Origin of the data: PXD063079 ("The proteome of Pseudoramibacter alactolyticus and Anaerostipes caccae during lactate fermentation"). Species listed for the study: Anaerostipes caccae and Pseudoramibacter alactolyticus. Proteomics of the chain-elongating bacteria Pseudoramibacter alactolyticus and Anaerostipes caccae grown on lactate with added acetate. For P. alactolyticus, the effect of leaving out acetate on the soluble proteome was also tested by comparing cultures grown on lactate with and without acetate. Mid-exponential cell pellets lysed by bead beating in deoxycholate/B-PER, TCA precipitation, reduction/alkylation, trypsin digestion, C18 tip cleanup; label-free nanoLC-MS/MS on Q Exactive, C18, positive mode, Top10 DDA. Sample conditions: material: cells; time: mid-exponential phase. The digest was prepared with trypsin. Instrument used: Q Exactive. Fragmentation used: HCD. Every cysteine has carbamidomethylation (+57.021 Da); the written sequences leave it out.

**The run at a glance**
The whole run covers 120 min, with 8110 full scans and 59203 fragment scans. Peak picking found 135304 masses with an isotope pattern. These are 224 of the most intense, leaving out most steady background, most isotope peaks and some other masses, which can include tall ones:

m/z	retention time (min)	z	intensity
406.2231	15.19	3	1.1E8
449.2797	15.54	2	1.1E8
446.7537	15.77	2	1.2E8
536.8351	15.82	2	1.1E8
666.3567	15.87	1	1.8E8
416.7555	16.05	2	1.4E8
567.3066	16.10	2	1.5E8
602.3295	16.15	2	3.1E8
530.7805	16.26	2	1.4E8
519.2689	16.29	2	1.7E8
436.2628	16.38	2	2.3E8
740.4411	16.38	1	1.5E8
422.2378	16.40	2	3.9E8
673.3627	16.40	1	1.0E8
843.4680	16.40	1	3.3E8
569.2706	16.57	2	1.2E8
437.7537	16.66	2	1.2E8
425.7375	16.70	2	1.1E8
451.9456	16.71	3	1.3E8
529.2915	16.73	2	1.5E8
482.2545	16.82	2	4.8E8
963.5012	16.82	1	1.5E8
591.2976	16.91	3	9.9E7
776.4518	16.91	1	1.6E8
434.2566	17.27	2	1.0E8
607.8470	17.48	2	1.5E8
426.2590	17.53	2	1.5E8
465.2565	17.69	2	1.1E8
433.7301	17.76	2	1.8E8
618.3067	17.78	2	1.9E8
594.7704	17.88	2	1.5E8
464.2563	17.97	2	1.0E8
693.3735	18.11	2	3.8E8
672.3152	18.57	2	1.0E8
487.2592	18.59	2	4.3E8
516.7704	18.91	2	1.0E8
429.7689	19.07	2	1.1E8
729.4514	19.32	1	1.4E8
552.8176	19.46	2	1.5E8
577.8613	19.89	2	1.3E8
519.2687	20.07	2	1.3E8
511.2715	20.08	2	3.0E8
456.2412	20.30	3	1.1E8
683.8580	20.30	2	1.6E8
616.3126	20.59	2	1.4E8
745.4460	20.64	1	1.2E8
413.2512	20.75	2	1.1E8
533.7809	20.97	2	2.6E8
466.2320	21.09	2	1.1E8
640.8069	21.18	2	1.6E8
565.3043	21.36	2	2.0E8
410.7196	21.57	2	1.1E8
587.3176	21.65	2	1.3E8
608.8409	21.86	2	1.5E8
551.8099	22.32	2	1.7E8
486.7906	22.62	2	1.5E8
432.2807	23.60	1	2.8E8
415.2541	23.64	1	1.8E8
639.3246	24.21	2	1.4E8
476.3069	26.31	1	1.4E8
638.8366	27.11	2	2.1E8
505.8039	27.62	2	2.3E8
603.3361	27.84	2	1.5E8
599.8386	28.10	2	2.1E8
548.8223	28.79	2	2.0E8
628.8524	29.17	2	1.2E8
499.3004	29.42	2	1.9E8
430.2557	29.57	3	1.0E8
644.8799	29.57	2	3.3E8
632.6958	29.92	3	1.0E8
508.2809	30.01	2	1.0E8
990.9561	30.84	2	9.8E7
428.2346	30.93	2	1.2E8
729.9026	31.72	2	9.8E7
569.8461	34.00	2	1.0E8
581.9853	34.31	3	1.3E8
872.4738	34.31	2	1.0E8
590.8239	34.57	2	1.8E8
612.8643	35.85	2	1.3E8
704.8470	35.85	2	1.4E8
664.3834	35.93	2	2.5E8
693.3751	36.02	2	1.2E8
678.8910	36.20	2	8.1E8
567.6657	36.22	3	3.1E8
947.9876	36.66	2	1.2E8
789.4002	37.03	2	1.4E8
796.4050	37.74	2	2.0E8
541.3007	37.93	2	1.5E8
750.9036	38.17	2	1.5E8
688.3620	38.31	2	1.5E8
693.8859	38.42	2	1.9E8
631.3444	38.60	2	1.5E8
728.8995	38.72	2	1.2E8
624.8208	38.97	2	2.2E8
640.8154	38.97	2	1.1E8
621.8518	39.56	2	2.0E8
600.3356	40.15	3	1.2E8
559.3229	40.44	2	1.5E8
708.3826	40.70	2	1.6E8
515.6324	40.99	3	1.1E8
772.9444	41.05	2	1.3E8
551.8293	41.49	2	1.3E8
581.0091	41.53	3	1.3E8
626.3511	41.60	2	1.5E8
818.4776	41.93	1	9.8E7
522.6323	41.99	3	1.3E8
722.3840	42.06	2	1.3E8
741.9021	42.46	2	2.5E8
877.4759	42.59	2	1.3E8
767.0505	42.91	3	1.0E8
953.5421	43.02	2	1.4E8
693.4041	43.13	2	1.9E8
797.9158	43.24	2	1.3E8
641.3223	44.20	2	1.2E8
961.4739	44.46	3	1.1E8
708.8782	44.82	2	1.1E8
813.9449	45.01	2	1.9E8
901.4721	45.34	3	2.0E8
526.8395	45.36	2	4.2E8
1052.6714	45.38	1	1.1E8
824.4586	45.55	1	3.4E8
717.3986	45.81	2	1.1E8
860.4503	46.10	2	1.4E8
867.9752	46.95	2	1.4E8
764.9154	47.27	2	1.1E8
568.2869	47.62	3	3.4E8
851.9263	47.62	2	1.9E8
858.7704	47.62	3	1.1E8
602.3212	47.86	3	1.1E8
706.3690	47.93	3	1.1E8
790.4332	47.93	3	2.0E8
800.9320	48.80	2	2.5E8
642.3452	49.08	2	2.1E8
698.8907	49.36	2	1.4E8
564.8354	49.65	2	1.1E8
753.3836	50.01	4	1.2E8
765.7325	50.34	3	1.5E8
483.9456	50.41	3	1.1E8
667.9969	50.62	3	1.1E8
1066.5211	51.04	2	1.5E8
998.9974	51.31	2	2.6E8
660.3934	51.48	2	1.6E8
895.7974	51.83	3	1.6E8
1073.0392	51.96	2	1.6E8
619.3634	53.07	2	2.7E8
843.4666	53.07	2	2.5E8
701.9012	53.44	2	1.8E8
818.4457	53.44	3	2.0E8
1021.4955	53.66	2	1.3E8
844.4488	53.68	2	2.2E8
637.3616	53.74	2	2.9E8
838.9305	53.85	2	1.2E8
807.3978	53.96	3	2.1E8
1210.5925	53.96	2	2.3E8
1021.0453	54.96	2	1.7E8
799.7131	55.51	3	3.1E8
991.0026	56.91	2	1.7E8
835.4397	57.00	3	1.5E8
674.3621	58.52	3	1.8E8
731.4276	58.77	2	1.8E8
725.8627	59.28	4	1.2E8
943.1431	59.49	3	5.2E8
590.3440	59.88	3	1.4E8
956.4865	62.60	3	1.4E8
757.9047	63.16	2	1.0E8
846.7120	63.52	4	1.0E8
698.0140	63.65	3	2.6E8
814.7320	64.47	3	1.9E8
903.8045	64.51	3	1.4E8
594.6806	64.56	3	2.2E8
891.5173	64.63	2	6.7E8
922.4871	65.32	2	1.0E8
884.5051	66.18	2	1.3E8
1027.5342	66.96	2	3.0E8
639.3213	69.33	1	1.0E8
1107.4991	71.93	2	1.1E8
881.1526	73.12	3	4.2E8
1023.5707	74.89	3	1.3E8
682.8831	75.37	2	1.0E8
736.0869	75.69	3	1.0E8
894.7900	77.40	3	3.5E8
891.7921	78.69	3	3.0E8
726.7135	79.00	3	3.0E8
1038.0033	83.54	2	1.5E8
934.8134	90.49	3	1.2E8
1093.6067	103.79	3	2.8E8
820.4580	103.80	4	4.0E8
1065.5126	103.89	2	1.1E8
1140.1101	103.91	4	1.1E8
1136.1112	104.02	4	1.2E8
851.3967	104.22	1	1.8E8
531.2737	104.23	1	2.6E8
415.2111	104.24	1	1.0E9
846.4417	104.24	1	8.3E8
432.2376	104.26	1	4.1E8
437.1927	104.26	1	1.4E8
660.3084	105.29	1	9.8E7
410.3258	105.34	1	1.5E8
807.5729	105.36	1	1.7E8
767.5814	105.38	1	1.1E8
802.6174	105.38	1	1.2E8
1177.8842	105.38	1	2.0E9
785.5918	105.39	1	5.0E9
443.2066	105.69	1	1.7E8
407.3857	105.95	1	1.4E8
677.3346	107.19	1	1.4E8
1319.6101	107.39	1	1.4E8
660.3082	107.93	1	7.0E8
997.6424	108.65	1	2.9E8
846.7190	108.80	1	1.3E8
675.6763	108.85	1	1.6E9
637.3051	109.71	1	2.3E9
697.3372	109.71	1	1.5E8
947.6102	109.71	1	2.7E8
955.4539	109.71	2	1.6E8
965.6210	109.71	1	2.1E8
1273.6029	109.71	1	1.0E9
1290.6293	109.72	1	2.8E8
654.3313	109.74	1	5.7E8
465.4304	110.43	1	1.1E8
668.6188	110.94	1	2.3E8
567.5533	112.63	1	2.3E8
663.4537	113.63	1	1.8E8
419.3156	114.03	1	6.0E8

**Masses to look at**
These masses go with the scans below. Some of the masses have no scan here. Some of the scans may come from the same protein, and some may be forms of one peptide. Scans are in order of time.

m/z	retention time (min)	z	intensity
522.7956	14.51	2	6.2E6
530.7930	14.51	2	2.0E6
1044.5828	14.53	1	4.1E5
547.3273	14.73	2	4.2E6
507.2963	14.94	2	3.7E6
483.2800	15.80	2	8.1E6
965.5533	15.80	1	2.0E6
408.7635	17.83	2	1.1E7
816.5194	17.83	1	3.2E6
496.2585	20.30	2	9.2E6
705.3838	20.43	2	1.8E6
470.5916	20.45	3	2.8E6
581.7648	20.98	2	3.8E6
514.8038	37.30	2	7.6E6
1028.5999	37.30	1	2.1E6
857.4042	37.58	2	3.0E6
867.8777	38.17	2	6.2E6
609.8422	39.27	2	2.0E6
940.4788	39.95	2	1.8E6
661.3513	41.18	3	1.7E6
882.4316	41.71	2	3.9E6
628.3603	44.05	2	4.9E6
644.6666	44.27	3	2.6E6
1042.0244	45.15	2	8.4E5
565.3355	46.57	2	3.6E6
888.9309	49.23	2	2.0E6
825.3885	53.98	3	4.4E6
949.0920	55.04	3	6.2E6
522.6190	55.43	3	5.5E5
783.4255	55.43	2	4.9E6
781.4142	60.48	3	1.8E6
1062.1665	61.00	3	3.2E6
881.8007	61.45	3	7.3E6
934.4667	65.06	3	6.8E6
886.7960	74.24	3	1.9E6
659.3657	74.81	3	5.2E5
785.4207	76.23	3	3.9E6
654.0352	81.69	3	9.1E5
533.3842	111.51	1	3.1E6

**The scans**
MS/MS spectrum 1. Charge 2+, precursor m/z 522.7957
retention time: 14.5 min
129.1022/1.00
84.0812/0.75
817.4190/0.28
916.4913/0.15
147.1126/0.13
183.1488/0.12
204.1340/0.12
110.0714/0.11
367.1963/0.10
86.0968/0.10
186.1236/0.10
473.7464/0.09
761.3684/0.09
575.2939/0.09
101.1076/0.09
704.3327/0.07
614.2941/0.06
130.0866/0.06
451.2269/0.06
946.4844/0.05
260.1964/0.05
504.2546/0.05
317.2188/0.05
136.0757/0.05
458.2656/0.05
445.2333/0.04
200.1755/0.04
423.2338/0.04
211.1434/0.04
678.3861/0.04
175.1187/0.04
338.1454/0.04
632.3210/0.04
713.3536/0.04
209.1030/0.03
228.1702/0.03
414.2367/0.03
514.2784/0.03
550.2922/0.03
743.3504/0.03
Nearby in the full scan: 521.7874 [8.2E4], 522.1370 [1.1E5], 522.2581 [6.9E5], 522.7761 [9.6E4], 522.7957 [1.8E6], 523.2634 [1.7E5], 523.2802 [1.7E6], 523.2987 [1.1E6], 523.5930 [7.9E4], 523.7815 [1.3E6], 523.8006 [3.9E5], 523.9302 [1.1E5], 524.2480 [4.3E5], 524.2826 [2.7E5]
Leading candidate: KVIEAHYGK
Probability correct: 99%
Fragment assignments:
y1	147.1126
y2	204.1340
y3	367.1963
y4	504.2546
y5	575.2939
y6	704.3327
y7	817.4190
y8	916.4913
b2	228.1702
b6	678.3861
y1-18	129.1022
y1-17	130.0866
y2-18	186.1236
b2-17	211.1434
a1	101.1076
a2	200.1755
prec-17^2	514.2784
internal-EAH	338.1454
internal-IEAH	451.2269
immonium K-17	84.0812
immonium L/I	86.0968
immonium H	110.0714
immonium Y	136.0757

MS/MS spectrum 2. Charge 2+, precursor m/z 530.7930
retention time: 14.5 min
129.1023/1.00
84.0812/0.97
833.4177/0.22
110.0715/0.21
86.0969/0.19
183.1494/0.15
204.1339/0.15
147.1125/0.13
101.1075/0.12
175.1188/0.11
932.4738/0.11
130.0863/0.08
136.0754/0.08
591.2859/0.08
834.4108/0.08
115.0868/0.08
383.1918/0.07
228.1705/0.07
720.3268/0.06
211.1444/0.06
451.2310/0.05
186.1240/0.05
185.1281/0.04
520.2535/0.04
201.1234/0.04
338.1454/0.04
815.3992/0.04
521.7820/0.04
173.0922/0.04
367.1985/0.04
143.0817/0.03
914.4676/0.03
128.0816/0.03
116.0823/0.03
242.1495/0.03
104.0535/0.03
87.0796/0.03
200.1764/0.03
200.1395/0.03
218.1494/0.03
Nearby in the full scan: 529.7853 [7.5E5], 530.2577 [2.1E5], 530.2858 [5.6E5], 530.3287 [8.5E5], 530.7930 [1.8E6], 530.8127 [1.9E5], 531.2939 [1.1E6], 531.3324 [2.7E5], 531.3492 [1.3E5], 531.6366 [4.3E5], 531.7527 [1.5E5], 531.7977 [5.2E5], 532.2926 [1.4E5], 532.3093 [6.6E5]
Relative to scan 1, the neutral mass is about 15.99 Da heavier. The peaks in common include that scan's b2, y1, y2 and y3. Shifted by that mass: that scan's y4 to 520.2535, y5 to 591.2859, y6 to 720.3268, y7 to 833.4177, y8 to 932.4738.
Leading candidate: KVIEAH[Oxidation]YGK
Probability correct: 70%
Fragment assignments:
y1	147.1125
y2	204.1339
y3	367.1985
y4	520.2535
y5	591.2859
y6	720.3268
y7	833.4177
y8	932.4738
b2	228.1705
b8	914.4676
y1-18	129.1023
y1-17	130.0863
y2-18	186.1240
y7-18	815.3992
b2-17	211.1444
a1	101.1075
a2	200.1764
prec-18^2	521.7820
immonium K-17	84.0812
immonium L/I	86.0969
immonium H	110.0715
immonium Y	136.0754

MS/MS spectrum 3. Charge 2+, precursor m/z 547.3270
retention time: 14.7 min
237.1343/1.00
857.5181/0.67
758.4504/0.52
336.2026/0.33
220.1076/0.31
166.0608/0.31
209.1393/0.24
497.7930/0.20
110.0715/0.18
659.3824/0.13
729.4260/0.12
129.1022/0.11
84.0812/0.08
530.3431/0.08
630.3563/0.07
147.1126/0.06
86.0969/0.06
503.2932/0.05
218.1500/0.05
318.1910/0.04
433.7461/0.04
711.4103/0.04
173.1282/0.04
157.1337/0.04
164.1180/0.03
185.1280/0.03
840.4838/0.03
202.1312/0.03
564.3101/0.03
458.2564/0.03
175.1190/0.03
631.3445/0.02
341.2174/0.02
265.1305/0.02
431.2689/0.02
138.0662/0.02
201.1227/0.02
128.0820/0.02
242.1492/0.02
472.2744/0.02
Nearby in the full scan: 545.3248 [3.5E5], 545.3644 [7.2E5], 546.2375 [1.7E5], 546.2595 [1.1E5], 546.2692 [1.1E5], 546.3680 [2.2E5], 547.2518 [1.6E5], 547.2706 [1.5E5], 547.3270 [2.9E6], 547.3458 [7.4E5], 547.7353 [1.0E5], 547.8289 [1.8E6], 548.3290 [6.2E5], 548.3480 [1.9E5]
Leading candidate: VHVVEVQRK
Probability correct: 99%
Fragment assignments:
y1	147.1126
y3	431.2689
y4	530.3431
y5	659.3824
y6	758.4504
y7	857.5181
y8^2	497.7930
b2	237.1343
b3	336.2026
b5	564.3101
y1-18	129.1022
b3-18	318.1910
a2	209.1393
immonium K-17	84.0812
immonium H	110.0715

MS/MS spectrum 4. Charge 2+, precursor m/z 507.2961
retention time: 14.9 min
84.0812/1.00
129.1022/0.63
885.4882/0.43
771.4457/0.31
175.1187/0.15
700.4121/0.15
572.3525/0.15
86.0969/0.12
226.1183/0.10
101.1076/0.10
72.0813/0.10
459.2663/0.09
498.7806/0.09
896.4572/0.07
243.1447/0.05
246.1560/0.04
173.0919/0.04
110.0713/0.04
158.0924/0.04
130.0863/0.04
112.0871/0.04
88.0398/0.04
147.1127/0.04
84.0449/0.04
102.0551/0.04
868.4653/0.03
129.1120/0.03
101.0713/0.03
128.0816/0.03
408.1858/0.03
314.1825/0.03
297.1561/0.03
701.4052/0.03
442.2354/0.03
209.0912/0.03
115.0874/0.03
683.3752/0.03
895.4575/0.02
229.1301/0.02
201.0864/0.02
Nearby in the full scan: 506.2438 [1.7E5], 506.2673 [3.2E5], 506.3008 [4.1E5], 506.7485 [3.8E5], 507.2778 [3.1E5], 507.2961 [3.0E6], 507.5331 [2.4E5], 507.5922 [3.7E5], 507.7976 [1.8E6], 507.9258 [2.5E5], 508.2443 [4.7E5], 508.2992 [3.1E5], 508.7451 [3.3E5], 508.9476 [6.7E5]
Leading candidate: KNAQLNVAR
Probability correct: 99%
Fragment assignments:
y1	175.1187
y2	246.1560
y4	459.2663
y5	572.3525
y6	700.4121
y7	771.4457
y8	885.4882
b2	243.1447
b3	314.1825
b4	442.2354
y1-17	158.0924
y2-17	229.1301
y8-17	868.4653
b2-17	226.1183
b3-17	297.1561
a1	101.1076
prec-17^2	498.7806
immonium V	72.0813
immonium Q-17	84.0449
immonium K-17	84.0812
immonium L/I	86.0969
immonium Q	101.0713
immonium R-17	112.0871
immonium R	129.1120

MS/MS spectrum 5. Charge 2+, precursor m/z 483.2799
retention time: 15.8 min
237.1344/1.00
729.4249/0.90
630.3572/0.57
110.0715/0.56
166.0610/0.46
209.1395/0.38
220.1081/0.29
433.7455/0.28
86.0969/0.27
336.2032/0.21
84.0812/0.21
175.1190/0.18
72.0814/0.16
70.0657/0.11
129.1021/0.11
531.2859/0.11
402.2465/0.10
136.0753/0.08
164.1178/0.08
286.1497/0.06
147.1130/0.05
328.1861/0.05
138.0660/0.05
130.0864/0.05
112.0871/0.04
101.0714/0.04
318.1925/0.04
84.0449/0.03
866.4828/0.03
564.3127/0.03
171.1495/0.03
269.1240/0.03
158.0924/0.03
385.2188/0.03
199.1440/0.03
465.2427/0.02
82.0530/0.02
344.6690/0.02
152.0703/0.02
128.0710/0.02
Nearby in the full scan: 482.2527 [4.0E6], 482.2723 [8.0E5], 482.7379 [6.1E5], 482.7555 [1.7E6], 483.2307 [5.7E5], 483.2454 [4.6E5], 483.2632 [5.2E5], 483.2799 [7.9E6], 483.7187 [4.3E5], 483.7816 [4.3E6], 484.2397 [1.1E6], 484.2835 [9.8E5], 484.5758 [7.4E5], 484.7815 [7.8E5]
Against scan 3, the neutral mass is about 128.09 Da lighter. Shared peaks include scan 3's b2, b3 and b5. Moved by the same mass, divided by the ion's charge: that scan's y4 to 402.2465 (y3 here), y5 to 531.2859 (y4 here), y6 to 630.3572 (y5 here), y7 to 729.4249 (y6 here), y8^2 to 433.7455 (y7^2 here).
Leading candidate: VHVVEVQR
Probability correct: 99%
Fragment assignments:
y1	175.1190
y3	402.2465
y4	531.2859
y5	630.3572
y6	729.4249
y7	866.4828
y7^2	433.7455
b2	237.1344
b3	336.2032
b5	564.3127
y1-17	158.0924
y2-17	286.1497
y3-17	385.2188
b3-18	318.1925
a2	209.1395
internal-VV-28	171.1495
internal-VV	199.1440
internal-VVE	328.1861
internal-HVVE	465.2427
immonium V	72.0814
immonium E-18	84.0449
immonium Q	101.0714
immonium H	110.0715
immonium R-17	112.0871

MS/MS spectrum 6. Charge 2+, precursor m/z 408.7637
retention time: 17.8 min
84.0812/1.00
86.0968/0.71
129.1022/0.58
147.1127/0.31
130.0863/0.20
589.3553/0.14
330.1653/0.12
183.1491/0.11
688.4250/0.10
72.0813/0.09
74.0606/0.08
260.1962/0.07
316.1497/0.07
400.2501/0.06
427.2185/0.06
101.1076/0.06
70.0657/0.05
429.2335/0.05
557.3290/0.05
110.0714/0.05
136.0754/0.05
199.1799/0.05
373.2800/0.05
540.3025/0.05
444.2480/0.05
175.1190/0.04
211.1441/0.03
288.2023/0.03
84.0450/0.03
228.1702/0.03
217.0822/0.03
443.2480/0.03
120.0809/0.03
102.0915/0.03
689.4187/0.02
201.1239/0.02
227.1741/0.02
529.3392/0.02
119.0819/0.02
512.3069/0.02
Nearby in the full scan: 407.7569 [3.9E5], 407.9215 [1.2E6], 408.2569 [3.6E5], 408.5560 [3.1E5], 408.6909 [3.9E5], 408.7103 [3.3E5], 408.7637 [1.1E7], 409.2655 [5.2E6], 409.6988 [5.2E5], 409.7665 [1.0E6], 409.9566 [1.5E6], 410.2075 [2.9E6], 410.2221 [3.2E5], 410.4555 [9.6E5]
Leading candidate: KVTDLLK
Probability correct: 99%
Fragment assignments:
y1	147.1127
y2	260.1962
y3	373.2800
y5	589.3553
y6	688.4250
b2	228.1702
b4	444.2480
b5	557.3290
y1-18	129.1022
y1-17	130.0863
b2-17	211.1441
b4-17	427.2185
b5-17	540.3025
a1	101.1076
prec-17^2	400.2501
internal-LL-28	199.1799
internal-VT	201.1239
internal-TD	217.0822
internal-LL	227.1741
internal-VTD	316.1497
internal-TDL	330.1653
internal-VTDL	429.2335
internal-TDLL	443.2480
immonium V	72.0813
immonium T	74.0606
immonium K-17	84.0812
immonium L/I	86.0968

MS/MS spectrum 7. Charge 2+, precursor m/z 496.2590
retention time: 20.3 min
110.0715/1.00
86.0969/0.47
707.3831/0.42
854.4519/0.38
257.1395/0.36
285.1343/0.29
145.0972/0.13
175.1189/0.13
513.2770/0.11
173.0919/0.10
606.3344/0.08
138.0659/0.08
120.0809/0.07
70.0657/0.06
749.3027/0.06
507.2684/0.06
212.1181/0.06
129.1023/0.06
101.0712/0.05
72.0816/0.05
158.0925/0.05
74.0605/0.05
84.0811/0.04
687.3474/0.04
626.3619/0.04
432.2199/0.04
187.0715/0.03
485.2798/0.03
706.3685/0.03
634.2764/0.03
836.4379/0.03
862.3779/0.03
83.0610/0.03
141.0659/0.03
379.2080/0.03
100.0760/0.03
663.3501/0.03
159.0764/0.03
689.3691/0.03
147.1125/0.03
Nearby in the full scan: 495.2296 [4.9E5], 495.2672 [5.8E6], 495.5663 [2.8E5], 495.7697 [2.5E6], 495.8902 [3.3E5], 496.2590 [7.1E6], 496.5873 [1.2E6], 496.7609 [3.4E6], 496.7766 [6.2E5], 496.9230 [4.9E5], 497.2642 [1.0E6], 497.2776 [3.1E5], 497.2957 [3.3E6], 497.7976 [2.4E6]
Leading candidate: HFTVQGFR
Probability correct: 99%
Fragment assignments:
y1	175.1189
y3	379.2080
y4	507.2684
y5	606.3344
y6	707.3831
y7	854.4519
b2	285.1343
y1-17	158.0925
y6-18	689.3691
y7-18	836.4379
a2	257.1395
immonium V	72.0816
immonium T	74.0605
immonium Q	101.0712
immonium H	110.0715
immonium F	120.0809

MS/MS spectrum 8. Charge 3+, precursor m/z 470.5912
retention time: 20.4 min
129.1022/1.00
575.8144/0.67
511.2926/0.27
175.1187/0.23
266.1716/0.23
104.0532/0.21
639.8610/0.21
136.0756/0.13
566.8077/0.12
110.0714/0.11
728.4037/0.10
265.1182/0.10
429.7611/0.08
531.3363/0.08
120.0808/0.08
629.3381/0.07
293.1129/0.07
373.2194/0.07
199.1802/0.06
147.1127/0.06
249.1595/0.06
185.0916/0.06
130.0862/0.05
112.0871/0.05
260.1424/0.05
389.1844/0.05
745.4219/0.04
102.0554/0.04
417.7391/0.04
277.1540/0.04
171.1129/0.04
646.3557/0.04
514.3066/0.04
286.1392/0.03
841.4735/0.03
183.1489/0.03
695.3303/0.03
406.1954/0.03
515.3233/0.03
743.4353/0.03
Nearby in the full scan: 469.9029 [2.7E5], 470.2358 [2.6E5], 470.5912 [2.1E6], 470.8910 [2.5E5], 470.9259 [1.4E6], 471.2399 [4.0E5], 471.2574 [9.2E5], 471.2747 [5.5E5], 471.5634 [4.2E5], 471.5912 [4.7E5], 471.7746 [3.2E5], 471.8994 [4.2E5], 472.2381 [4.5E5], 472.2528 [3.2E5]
Leading candidate: MKEYIVDSIRR
Probability correct: 99%
Fragment assignments:
y1	175.1187
y4	531.3363
y4^2	266.1716
y6^2	373.2194
y7^2	429.7611
y8^2	511.2926
y9^2	575.8144
y10^2	639.8610
b2	260.1424
b3	389.1844
y4-17	514.3066
y5-17	629.3381
y6-17	728.4037
y9-18^2	566.8077
internal-YI-28	249.1595
internal-EY-28	265.1182
internal-YI	277.1540
internal-EY	293.1129
internal-EYI	406.1954
immonium E	102.0554
immonium M	104.0532
immonium R-17	112.0871
immonium Y	136.0756

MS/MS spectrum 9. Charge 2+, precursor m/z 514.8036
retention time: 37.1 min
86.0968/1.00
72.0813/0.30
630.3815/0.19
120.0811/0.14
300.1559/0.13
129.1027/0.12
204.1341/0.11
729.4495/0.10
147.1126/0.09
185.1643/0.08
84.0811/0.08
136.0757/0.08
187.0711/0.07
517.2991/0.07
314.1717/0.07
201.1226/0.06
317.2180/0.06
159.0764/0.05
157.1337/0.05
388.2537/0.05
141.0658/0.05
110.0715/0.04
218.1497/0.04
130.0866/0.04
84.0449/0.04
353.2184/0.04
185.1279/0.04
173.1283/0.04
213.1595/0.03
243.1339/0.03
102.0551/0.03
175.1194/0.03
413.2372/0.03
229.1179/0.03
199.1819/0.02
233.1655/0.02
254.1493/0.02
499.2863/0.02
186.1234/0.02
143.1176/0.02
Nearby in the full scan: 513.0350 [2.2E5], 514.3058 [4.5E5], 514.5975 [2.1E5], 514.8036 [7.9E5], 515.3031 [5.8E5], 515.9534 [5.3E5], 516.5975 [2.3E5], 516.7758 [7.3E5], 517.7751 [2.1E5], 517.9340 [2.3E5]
Leading candidate: ADLVLEAIGK
Probability correct: 99%
Fragment assignments:
y1	147.1126
y2	204.1341
y3	317.2180
y4	388.2537
y5	517.2991
y6	630.3815
y7	729.4495
b2	187.0711
b3	300.1559
y1-18	129.1027
y1-17	130.0866
y2-18	186.1234
y5-18	499.2863
a2	159.0764
internal-AI-28	157.1337
internal-AI	185.1279
internal-LV-28	185.1643
internal-DL-28	201.1226
internal-LV	213.1595
internal-DL	229.1179
internal-LE	243.1339
internal-LEA	314.1717
internal-VLEA	413.2372
immonium V	72.0813
immonium E-18	84.0449
immonium K-17	84.0811
immonium L/I	86.0968
immonium E	102.0551

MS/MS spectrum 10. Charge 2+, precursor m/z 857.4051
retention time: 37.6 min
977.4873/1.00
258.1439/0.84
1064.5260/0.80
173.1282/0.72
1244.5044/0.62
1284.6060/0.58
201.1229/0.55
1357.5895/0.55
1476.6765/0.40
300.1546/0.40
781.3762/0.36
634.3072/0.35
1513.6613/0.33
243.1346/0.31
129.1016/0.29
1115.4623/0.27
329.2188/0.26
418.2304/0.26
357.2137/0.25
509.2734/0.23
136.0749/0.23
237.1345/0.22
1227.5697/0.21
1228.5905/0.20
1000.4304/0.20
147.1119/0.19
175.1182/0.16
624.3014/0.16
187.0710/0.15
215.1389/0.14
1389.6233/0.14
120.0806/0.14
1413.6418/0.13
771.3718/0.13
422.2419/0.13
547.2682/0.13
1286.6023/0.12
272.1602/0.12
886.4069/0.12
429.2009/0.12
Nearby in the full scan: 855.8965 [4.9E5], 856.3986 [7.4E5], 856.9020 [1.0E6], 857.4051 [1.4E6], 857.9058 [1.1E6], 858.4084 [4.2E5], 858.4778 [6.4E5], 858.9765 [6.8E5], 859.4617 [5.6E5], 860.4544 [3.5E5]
Leading candidate: ADLEGYSPVFSEGVDK isolated at M+1
Probability correct: 99%
Fragment assignments:
y1	147.1119
y4	418.2304
y5	547.2682
y6	634.3072
y7	781.3762
y9	977.4873
y10	1064.5260
y11	1227.5697
y12	1284.6060
y13	1413.6418
b2	187.0710
b3	300.1546
b4	429.2009
y1-18	129.1016
a3	272.1602
internal-LE-28	215.1389
internal-LE	243.1346
immonium F	120.0806
immonium Y	136.0749

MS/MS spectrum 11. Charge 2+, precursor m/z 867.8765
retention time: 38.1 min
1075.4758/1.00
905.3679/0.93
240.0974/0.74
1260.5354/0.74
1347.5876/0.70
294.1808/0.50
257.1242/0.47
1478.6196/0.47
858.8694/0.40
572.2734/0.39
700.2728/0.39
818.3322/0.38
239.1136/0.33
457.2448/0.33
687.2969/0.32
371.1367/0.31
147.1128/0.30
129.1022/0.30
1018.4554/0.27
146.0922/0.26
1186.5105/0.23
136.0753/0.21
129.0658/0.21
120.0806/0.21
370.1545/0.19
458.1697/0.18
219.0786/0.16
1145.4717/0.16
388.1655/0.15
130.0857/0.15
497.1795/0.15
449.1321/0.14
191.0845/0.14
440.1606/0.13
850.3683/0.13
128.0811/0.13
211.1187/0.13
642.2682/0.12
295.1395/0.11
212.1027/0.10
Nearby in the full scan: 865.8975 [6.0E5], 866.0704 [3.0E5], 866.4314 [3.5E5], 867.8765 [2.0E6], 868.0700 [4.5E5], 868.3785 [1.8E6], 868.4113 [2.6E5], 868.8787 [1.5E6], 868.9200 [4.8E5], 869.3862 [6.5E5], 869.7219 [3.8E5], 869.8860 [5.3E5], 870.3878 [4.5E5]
Leading candidate: QQMSGQGLSMDDYFK
Probability correct: 99%
Fragment assignments:
y1	147.1128
y2	294.1808
y3	457.2448
y4	572.2734
y5	687.2969
y6	818.3322
y7	905.3679
y8	1018.4554
y9	1075.4758
y12	1347.5876
y13	1478.6196
b2	257.1242
b3	388.1655
y1-18	129.1022
y1-17	130.0857
y10-17	1186.5105
b2-18	239.1136
b2-17	240.0974
b3-18	370.1545
b3-17	371.1367
b4-17	458.1697
b6-18	642.2682
b7-17	700.2728
b11-18	1145.4717
prec-18^2	858.8694
internal-MS-28	191.0845
internal-MS	219.0786
internal-SMDD	449.1321
immonium F	120.0806
immonium Y	136.0753

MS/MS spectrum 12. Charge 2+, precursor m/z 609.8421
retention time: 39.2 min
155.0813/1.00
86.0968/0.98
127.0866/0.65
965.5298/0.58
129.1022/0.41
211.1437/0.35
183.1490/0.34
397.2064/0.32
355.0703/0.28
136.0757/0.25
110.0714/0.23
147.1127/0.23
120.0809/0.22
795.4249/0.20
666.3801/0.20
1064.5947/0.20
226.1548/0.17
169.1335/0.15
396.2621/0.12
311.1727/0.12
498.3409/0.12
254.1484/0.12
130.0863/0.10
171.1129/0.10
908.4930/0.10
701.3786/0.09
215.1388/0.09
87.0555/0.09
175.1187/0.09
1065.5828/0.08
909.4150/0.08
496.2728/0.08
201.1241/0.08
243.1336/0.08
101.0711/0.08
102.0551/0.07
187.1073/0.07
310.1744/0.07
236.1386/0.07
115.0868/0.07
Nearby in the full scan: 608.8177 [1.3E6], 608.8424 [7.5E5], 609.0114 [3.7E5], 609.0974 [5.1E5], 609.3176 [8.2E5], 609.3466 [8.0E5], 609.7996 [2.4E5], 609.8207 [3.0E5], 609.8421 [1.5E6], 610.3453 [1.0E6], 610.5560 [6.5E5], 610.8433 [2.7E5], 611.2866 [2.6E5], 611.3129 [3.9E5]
Leading candidate: GPVGLEGLVSYK
Probability correct: 99%
Fragment assignments:
y1	147.1127
y2	310.1744
y3	397.2064
y4	496.2728
y6	666.3801
y7	795.4249
y8	908.4930
y9	965.5298
y10	1064.5947
b2	155.0813
b3	254.1484
b4	311.1727
y1-18	129.1022
y1-17	130.0863
b3-18	236.1386
a2	127.0866
a3	226.1548
internal-GL	171.1129
internal-VS	187.1073
internal-LE-28	215.1388
internal-LE	243.1336
immonium L/I	86.0968
immonium E	102.0551
immonium Y	136.0757

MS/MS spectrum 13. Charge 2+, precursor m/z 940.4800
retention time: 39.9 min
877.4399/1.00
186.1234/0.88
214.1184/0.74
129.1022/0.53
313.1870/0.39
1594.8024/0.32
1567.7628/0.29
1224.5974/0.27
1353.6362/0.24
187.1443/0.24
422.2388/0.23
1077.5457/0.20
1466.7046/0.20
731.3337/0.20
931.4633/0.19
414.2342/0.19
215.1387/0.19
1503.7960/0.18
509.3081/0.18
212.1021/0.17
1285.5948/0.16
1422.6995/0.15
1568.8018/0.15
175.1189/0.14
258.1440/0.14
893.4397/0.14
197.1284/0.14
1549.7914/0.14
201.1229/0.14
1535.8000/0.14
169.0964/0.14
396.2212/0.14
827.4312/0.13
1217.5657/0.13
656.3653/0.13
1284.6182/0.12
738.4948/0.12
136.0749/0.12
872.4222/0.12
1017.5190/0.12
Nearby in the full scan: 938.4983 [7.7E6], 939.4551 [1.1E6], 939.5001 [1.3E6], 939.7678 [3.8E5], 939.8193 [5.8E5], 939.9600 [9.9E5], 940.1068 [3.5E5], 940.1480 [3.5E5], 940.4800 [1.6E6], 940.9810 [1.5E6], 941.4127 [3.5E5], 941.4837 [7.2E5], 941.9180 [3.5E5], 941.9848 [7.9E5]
Leading candidate: NVVTLEM[Oxidation]SIPKDDFQK
Probability correct: 99%
Fragment assignments:
y3	422.2388
y7	877.4399
y9	1077.5457
y10	1224.5974
y11	1353.6362
y12	1466.7046
y13	1567.7628
b2	214.1184
b3	313.1870
b4	414.2342
b6	656.3653
y1-18	129.1022
y2-17	258.1440
b4-18	396.2212
b5-18	509.3081
b8-18	872.4222
a2	186.1234
prec-18^2	931.4633
internal-TL-28	187.1443
internal-TL-18	197.1284
internal-VT	201.1229
internal-TL	215.1387
internal-PKDDFQ	731.3337

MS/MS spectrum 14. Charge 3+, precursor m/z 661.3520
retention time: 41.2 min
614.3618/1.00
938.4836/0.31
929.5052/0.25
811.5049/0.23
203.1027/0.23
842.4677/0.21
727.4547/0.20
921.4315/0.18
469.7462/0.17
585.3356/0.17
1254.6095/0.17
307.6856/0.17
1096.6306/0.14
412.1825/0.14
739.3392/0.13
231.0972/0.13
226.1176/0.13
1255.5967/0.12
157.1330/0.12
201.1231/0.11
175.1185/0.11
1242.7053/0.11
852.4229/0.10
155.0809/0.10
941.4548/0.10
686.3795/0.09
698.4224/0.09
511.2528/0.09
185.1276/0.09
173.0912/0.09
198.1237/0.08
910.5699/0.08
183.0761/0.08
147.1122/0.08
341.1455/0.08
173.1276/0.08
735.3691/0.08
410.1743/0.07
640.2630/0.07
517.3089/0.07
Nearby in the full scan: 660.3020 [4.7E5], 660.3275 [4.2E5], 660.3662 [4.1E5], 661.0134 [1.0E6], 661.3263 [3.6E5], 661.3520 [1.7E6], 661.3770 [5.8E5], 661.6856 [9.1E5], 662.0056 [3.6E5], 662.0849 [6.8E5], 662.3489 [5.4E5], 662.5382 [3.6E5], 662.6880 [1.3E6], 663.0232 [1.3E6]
Leading candidate: TESANHVISLSDLPQTLR isolated at M+1
Probability correct: 99%
Fragment assignments:
y1	175.1185
y4	517.3089
y5	614.3618
y5^2	307.6856
y6	727.4547
y7	842.4677
y8	929.5052
y11	1242.7053
b2	231.0972
b6	640.2630
b7	739.3392
b8	852.4229
b12	1254.6095
b9-18	921.4315
a2	203.1027
internal-IS-28	173.1276
internal-PQ-28	198.1237
internal-IS	201.1231
internal-PQ	226.1176

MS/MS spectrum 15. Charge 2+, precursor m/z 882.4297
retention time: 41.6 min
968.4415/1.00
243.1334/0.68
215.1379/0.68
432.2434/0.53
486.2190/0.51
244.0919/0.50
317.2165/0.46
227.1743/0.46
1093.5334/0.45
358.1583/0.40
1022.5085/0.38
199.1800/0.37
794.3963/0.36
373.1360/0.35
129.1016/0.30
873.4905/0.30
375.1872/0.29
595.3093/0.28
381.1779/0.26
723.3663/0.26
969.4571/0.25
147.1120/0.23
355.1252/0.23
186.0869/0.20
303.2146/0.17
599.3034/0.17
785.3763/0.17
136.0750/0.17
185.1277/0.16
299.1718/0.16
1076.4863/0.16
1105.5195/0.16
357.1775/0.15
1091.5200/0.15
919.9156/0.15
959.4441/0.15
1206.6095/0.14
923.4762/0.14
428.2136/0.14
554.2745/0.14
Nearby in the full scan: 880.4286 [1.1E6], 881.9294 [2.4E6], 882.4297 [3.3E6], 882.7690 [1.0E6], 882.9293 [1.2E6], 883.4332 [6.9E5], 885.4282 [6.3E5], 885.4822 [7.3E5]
Leading candidate: not identified

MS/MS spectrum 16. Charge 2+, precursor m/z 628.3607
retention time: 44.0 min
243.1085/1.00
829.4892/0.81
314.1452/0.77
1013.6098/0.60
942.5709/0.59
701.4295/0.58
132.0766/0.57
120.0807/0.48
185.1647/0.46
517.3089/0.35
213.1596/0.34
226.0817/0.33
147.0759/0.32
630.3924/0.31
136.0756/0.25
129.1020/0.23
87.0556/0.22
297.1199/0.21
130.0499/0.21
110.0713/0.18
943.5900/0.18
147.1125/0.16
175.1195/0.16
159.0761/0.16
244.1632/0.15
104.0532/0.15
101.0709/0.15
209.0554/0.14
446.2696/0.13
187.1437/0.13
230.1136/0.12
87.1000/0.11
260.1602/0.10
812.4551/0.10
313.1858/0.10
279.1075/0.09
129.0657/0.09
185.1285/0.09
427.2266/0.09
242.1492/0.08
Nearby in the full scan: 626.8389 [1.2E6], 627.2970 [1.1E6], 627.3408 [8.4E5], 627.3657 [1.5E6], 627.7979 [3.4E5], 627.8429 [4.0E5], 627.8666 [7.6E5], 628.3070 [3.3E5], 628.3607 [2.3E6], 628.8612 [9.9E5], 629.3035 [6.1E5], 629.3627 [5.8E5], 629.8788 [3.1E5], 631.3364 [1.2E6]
Leading candidate: NQALQAIASALR
Probability correct: 99%
Fragment assignments:
y1	175.1195
y4	446.2696
y5	517.3089
y6	630.3924
y7	701.4295
y8	829.4892
y9	942.5709
y10	1013.6098
b2	243.1085
b3	314.1452
b4	427.2266
y8-17	812.4551
b2-17	226.0817
b3-17	297.1199
a1	87.0556
internal-AS	159.0761
internal-AL	185.1285
internal-ASA	230.1136
internal-LQ	242.1492
internal-QAL	313.1858
immonium Q	101.0709

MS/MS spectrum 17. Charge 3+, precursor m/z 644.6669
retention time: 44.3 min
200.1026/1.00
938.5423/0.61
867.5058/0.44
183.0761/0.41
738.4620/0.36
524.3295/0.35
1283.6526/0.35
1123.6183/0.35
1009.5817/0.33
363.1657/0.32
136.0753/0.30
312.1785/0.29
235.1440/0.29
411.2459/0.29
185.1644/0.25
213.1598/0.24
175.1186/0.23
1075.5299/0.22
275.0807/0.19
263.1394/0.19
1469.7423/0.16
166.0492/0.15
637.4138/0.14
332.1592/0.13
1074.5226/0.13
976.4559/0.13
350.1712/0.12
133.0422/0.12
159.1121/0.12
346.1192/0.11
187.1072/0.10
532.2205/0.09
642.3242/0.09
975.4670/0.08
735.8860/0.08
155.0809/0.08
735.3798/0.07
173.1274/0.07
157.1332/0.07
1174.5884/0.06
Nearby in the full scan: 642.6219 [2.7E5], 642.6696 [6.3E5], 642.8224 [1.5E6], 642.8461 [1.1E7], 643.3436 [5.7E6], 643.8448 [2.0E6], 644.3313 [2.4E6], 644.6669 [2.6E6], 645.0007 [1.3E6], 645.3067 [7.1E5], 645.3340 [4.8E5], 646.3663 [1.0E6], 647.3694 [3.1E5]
Leading candidate: AQYVSVCNAAETLLVHR isolated at M+1
Probability correct: 99%
Fragment assignments:
y1	175.1186
y2	312.1785
y3	411.2459
y4	524.3295
y5	637.4138
y6	738.4620
y7	867.5058
y8	938.5423
y9	1009.5817
y10	1123.6183
y11	1283.6526
y11^2	642.3242
y13	1469.7423
y13^2	735.3798
b2	200.1026
b3	363.1657
b2-17	183.0761
internal-VS-28	159.1121
internal-LV-28	185.1644
internal-VS	187.1072
internal-LV	213.1598
internal-YV-28	235.1440
internal-YV	263.1394
internal-CN	275.0807
internal-YVS-18	332.1592
internal-CNA	346.1192
internal-YVS	350.1712
immonium C(cam)	133.0422
immonium Y	136.0753
y13^2 isotope	735.8860

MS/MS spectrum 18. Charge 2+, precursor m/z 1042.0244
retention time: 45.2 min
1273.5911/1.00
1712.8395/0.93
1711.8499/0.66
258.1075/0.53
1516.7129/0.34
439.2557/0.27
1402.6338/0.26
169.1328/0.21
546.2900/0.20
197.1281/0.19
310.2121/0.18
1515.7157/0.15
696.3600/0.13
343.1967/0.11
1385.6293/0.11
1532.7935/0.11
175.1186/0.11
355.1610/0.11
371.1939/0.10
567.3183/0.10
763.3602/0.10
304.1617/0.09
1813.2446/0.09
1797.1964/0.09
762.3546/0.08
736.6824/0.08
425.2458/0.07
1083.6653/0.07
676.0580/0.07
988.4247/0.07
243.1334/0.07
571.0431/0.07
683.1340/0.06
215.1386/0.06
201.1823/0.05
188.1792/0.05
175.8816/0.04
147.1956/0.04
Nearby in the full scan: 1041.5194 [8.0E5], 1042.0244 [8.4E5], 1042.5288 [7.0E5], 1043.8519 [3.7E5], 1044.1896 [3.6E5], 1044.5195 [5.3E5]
Leading candidate: GAEIPVLEPAVEDTDIEER isolated at M+1
Probability correct: 99%
Fragment assignments:
y1	175.1186
y2	304.1617
y4	546.2900
y6	762.3546
y11	1273.5911
y12	1402.6338
y13	1515.7157
y15	1711.8499
b3	258.1075
b4	371.1939
b6	567.3183
y8-18	988.4247
y12-17	1385.6293
a4	343.1967
internal-PV-28	169.1328
internal-PV	197.1281
internal-EI-28	215.1386
internal-EI	243.1334
internal-IPV	310.2121
internal-EIPV	439.2557
y6 isotope	763.3602
y13 isotope	1516.7129
y15 isotope	1712.8395

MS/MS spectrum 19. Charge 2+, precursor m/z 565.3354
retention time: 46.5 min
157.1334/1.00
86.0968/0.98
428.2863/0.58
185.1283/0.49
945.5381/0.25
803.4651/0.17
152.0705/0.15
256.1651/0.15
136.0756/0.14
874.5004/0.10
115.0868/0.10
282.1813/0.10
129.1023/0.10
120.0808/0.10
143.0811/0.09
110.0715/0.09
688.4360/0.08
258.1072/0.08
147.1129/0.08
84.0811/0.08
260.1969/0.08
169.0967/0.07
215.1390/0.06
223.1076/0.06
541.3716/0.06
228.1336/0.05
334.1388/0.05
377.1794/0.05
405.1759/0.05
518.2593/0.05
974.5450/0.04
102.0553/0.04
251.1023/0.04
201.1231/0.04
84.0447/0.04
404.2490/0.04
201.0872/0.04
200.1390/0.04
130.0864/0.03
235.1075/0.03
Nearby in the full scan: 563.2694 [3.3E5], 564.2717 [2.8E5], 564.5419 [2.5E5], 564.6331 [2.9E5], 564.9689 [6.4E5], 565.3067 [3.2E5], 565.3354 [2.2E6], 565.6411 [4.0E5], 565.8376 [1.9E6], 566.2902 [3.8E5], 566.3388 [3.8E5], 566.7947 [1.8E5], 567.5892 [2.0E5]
Leading candidate: AIAADFLPALK
Probability correct: 99%
Fragment assignments:
y1	147.1129
y2	260.1969
y4	428.2863
y5	541.3716
y6	688.4360
y7	803.4651
y8	874.5004
y9	945.5381
b2	185.1283
b3	256.1651
y1-18	129.1023
y1-17	130.0864
a2	157.1334
internal-AA-28	115.0868
internal-AA	143.0811
internal-PA	169.0967
internal-AAD	258.1072
internal-LPA	282.1813
internal-ADF	334.1388
internal-AADF	405.1759
immonium K-17	84.0811
immonium L/I	86.0968
immonium F	120.0808

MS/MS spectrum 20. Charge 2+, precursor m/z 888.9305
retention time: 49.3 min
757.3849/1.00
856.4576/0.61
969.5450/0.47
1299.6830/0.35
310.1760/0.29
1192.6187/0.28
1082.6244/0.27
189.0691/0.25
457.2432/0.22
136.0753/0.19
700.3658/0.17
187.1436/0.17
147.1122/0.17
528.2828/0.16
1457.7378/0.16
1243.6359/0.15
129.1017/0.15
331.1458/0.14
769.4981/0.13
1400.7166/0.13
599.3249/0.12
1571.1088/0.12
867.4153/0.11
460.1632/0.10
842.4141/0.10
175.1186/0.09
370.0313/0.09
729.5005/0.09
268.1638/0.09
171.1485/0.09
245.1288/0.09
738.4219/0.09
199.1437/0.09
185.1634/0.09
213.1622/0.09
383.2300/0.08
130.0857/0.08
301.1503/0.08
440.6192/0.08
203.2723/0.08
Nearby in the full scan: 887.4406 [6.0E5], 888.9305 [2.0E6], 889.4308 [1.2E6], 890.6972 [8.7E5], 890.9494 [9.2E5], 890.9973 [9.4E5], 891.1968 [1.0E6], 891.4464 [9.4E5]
Leading candidate: MGMGTGCLLVGTAAFYK
Probability correct: 99%
Fragment assignments:
y1	147.1122
y2	310.1760
y3	457.2432
y4	528.2828
y5	599.3249
y6	700.3658
y7	757.3849
y8	856.4576
y9	969.5450
y10	1082.6244
y12	1299.6830
y13	1400.7166
y14	1457.7378
b2	189.0691
y1-18	129.1017
y1-17	130.0857
b5-18	460.1632
internal-GTAA	301.1503
internal-GCL	331.1458
immonium Y	136.0753

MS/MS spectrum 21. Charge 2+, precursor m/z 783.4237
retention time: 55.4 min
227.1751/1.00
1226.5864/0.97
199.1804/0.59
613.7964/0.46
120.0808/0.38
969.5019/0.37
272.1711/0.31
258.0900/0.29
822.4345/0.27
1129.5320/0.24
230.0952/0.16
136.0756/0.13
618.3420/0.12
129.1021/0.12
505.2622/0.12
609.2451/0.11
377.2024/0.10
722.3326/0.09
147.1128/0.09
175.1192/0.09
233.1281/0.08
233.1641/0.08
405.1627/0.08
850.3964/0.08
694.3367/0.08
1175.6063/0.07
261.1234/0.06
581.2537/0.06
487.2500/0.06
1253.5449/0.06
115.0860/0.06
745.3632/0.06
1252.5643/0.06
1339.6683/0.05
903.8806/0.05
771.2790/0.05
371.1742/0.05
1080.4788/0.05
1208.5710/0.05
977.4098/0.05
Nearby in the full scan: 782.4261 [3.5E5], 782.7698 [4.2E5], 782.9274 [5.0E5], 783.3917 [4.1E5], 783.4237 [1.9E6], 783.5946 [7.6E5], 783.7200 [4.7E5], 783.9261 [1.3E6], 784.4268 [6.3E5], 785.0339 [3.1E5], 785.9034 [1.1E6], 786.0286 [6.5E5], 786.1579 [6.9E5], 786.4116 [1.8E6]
Leading candidate: ILIPCFGFIQTEK
Probability correct: 99%
Fragment assignments:
y1	147.1128
y3	377.2024
y4	505.2622
y5	618.3420
y7	822.4345
y8	969.5019
y9	1129.5320
y10	1226.5864
y10^2	613.7964
y11	1339.6683
b2	227.1751
y1-18	129.1021
y4-18	487.2500
y10-18	1208.5710
a2	199.1804
internal-PC-28	230.0952
internal-PC	258.0900
internal-IPC	371.1742
internal-PCFGF	609.2451
internal-PCFGFI	722.3326
immonium F	120.0808

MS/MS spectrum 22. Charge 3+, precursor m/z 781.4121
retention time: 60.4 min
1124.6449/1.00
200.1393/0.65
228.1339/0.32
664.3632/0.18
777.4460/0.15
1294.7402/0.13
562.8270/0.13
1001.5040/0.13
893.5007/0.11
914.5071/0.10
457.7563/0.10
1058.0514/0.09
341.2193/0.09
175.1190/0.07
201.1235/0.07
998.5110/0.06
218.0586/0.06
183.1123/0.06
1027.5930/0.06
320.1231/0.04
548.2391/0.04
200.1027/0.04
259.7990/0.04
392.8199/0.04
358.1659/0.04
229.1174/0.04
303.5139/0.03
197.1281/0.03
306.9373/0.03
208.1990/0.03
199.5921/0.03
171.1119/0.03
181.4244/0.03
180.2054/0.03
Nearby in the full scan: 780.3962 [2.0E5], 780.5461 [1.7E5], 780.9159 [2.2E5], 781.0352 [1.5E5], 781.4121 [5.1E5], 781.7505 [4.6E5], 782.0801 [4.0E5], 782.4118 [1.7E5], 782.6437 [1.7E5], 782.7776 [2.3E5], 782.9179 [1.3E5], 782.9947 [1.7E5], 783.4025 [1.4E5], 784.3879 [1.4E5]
Leading candidate: NIIGCLDDFGIPLHLSTTVTR
Probability correct: 90%
Fragment assignments:
y1	175.1190
y6	664.3632
y7	777.4460
y8	914.5071
y8^2	457.7563
y9	1027.5930
y10	1124.6449
y10^2	562.8270
y12	1294.7402
y18^2	1001.5040
y19^2	1058.0514
b2	228.1339
b3	341.2193
a2	200.1393
internal-IG	171.1119
internal-LS-18	183.1123
internal-LS	201.1235
internal-GC	218.0586
internal-LD	229.1174
internal-DFG	320.1231

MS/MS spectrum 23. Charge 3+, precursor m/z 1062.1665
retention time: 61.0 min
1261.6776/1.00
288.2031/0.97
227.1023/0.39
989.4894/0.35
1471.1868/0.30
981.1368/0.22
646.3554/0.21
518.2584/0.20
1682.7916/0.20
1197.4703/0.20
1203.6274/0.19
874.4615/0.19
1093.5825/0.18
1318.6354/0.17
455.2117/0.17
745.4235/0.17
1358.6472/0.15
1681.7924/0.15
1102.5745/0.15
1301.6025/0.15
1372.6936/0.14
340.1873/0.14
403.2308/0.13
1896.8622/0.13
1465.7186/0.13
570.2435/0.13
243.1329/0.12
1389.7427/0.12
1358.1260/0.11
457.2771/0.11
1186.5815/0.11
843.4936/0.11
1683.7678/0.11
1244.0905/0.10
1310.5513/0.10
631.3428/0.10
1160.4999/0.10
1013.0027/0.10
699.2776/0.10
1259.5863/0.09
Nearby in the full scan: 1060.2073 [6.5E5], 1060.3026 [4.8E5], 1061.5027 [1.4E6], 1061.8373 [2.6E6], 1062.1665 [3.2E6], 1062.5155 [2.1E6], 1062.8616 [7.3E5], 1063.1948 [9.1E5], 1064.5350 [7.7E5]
Leading candidate: ELPELDDEFAKDVSEFDTLDEVKDDLR isolated at M+2
Probability correct: 99%
Fragment assignments:
y2	288.2031
y3	403.2308
y4	518.2584
y5	646.3554
y6	745.4235
y7	874.4615
y8	989.4894
y9	1102.5745
y10	1203.6274
y11	1318.6354
y12	1465.7186
y14	1681.7924
b2	243.1329
b3	340.1873
internal-PE	227.1023
internal-PELD	455.2117
internal-PELDD	570.2435
y14 isotope	1682.7916

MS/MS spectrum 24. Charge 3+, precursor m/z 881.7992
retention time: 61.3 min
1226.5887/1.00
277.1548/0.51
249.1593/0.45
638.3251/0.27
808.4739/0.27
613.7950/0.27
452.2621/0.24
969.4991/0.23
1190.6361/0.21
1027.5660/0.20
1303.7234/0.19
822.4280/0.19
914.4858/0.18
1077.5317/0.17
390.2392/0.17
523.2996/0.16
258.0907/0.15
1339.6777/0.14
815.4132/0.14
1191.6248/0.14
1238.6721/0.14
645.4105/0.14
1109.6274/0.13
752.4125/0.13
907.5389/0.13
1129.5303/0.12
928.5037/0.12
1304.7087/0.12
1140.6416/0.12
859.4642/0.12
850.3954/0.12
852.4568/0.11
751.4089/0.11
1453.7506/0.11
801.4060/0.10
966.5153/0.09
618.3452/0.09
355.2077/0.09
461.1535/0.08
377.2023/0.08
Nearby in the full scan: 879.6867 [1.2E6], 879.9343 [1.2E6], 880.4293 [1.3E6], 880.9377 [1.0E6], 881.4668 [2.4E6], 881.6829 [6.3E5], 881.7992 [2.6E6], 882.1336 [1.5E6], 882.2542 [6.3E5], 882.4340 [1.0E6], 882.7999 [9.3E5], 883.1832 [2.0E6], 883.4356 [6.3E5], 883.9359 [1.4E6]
Leading candidate: YLIVTDDEKILIPCFGFIQTEK isolated at M+1
Probability correct: 99%
Fragment assignments:
y3	377.2023
y5	618.3452
y7	822.4280
y8	969.4991
y9	1129.5303
y10	1226.5887
y10^2	613.7950
y11	1339.6777
b2	277.1548
b3	390.2392
b9	1077.5317
b10	1190.6361
b11	1303.7234
a2	249.1593
internal-PC	258.0907
internal-TDDE	461.1535

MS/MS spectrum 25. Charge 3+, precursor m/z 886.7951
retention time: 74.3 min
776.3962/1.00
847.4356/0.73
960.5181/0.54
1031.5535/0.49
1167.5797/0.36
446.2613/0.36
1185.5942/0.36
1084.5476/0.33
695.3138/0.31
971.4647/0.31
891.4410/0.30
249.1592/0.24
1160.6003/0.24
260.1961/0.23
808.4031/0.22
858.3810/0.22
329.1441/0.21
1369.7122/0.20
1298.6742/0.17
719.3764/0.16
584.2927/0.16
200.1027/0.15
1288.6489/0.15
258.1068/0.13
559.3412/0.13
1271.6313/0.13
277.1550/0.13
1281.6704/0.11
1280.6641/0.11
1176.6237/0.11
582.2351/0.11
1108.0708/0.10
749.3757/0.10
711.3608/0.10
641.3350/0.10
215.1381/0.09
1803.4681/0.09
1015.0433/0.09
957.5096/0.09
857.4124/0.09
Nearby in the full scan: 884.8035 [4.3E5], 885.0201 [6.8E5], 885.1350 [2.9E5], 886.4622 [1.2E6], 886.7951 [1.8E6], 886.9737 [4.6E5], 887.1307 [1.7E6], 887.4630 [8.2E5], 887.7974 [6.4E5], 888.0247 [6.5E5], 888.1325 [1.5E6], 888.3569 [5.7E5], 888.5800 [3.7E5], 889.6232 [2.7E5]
Leading candidate: YLPSHMEIITLAQEALAGCIGELK isolated at M+1
Probability correct: 99%
Fragment assignments:
y2	260.1961
y4	446.2613
y5	559.3412
y6	719.3764
y7	776.3962
y8	847.4356
y9	960.5181
y10	1031.5535
y11	1160.6003
y12	1288.6489
b2	277.1550
b7	858.3810
b8	971.4647
b9	1084.5476
b10	1185.5942
b11	1298.6742
b12	1369.7122
y12-17	1271.6313
b10-18	1167.5797
b10-18^2	584.2927
b11-18	1280.6641
a2	249.1592
internal-AQ	200.1027
internal-IT	215.1381
internal-QE	258.1068
internal-AQE	329.1441
internal-PSHME	582.2351
internal-PSHMEI	695.3138
b11-18 isotope	1281.6704

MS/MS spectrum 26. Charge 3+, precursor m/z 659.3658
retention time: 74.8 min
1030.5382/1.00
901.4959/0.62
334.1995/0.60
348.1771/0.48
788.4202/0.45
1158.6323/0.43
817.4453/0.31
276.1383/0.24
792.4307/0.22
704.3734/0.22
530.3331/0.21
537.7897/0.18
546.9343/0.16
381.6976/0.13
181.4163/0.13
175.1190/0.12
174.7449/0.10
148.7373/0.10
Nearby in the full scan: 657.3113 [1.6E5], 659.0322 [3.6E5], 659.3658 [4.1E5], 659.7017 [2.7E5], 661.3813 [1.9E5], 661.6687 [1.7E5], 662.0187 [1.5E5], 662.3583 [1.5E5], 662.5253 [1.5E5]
Leading candidate: M[Oxidation]KVTDLLKELEELIER isolated at M+1
Probability correct: 99%
Fragment assignments:
y1	175.1190
y4	530.3331
y6	788.4202
y7	901.4959
y8	1030.5382
y9	1158.6323
b2	276.1383
b6	704.3734
b7	817.4453
b9^2	537.7897
y13-17^2	792.4307

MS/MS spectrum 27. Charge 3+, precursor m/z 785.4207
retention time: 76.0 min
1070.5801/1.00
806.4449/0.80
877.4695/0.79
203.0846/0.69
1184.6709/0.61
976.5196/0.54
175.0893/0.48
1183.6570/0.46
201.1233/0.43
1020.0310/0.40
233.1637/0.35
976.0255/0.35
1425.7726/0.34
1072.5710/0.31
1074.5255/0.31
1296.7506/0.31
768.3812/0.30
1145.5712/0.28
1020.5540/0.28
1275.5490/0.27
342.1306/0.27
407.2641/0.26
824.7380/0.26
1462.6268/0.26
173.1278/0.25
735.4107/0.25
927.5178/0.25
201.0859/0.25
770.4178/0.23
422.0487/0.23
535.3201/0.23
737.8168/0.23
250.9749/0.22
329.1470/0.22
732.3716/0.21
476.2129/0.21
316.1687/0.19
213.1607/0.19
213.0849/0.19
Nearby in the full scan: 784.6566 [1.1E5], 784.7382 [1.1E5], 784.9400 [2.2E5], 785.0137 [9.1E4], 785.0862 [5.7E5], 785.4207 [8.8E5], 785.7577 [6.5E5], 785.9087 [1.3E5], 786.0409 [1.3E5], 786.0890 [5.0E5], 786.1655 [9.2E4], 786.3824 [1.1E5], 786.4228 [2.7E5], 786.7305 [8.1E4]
Leading candidate: AMISPDEALEIIGEIKEELPR isolated at M+1
Probability correct: 90%
Fragment assignments:
y9	1070.5801
y10	1183.6570
y11	1296.7506
y12	1425.7726
y17^2	976.0255
b2	203.0846
b3	316.1687
a2	175.0893
internal-PDE	342.1306
y17^2 isotope	976.5196

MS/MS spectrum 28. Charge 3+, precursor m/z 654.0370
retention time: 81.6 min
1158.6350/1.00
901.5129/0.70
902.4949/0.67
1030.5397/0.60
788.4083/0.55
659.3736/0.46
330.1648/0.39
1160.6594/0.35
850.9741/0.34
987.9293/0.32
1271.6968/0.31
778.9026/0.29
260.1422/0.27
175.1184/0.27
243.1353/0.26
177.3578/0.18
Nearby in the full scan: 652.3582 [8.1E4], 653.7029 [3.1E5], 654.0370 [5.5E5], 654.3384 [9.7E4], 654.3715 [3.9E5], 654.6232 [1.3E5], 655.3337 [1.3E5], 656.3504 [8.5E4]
Leading candidate: MKVTDLLKELEELIER isolated at M+1
Probability correct: 99%
Fragment assignments:
y1	175.1184
y5	659.3736
y6	788.4083
y8	1030.5397
y9	1158.6350
b2	260.1422
internal-EL	243.1353
internal-TDL	330.1648

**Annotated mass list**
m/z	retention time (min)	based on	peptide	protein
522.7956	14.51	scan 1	KVIEAHYGK	tig
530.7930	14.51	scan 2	KVIEAH[Oxidation]YGK (uncertain)	tig, if the peptide is right
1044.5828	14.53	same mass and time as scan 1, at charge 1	KVIEAHYGK	tig
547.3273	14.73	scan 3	VHVVEVQRK	tig
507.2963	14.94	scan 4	KNAQLNVAR	tig
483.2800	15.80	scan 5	VHVVEVQR	tig
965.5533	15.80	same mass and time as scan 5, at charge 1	VHVVEVQR	tig
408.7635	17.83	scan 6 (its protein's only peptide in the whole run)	KVTDLLK	ATPase (E6MJA3) (rests on one peptide)
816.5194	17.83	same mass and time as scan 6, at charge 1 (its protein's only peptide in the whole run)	KVTDLLK	ATPase (E6MJA3) (rests on one peptide)
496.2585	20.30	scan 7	HFTVQGFR	tig
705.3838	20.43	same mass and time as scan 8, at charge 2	MKEYIVDSIRR	tig
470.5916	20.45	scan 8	MKEYIVDSIRR	tig
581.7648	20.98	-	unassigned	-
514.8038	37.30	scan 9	ADLVLEAIGK	tig
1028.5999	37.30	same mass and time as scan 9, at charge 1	ADLVLEAIGK	tig
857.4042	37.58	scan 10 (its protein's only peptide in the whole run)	ADLEGYSPVFSEGVDK isolated at M+1	HRDC domain protein (E6MG90) (rests on one peptide)
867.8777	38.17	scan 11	QQMSGQGLSMDDYFK	tig
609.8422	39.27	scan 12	GPVGLEGLVSYK	proA
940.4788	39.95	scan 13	NVVTLEM[Oxidation]SIPKDDFQK	tig
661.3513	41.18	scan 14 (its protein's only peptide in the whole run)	TESANHVISLSDLPQTLR isolated at M+1	HRDC domain protein (E6MG90) (rests on one peptide)
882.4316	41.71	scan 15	unassigned	-
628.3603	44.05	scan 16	NQALQAIASALR	proA
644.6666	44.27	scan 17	AQYVSVCNAAETLLVHR isolated at M+1	proA
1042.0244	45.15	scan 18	GAEIPVLEPAVEDTDIEER isolated at M+1	tig
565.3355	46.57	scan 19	AIAADFLPALK	proA
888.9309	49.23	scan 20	MGMGTGCLLVGTAAFYK	FMN-binding protein (E6MHP9)
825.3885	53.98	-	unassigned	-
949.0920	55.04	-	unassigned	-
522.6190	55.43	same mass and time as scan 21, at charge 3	ILIPCFGFIQTEK	FMN-binding protein (E6MHP9)
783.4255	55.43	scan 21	ILIPCFGFIQTEK	FMN-binding protein (E6MHP9)
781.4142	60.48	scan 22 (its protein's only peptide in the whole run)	NIIGCLDDFGIPLHLSTTVTR	Pyridine nucleotide-disulfide oxidoreductase (E6MG50) (rests on one peptide)
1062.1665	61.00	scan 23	ELPELDDEFAKDVSEFDTLDEVKDDLR isolated at M+2	tig
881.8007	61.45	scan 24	YLIVTDDEKILIPCFGFIQTEK isolated at M+1	FMN-binding protein (E6MHP9)
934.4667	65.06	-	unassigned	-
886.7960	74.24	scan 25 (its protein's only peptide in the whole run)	YLPSHMEIITLAQEALAGCIGELK isolated at M+1	Pyridine nucleotide-disulfide oxidoreductase (E6MG50) (rests on one peptide)
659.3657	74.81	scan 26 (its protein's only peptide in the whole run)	M[Oxidation]KVTDLLKELEELIER isolated at M+1	ATPase (E6MJA3) (rests on one peptide)
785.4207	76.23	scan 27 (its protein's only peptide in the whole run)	AMISPDEALEIIGEIKEELPR isolated at M+1	ATPase (E6MJA3) (rests on one peptide)
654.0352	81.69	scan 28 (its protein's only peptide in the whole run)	MKVTDLLKELEELIER isolated at M+1	ATPase (E6MJA3) (rests on one peptide)
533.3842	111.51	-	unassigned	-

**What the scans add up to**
- Scans 1, 3, 4, 5, 7, 8, 9, 11, 13, 18 and 23: 11 peptides of Trigger factor (tig, E6MEG9). These scans cover residues 11-26, 38-45, 52-60, 123-141, 237-272, 280-288, 321-335, 358-367 and 404-414 of its 445 residues. Scan 2 may belong here too.
- Scans 6, 26, 27 and 28: 3 peptides of ATPase (HMP0721_2088, E6MJA3). These scans cover residues 1-16 and 26-46 of its 148 residues.
- Scans 10 and 14: 2 peptides of HRDC domain protein (HMP0721_1023, E6MG90). These scans cover residues 184-217 of its 367 residues.
- Scans 12, 16, 17 and 19: 4 peptides of Gamma-glutamyl phosphate reductase (proA, E6MEM2). These scans cover residues 29-40, 249-276 and 392-403 of its 434 residues.
- Scans 20, 21 and 24: 3 peptides of FMN-binding protein (HMP0721_1534, E6MHP9). These scans cover residues 54-75 and 96-112 of its 142 residues.
- Scans 22 and 25: 2 peptides of Pyridine nucleotide-disulfide oxidoreductase (HMP0721_0983, E6MG50). These scans cover residues 199-219 and 391-414 of its 430 residues.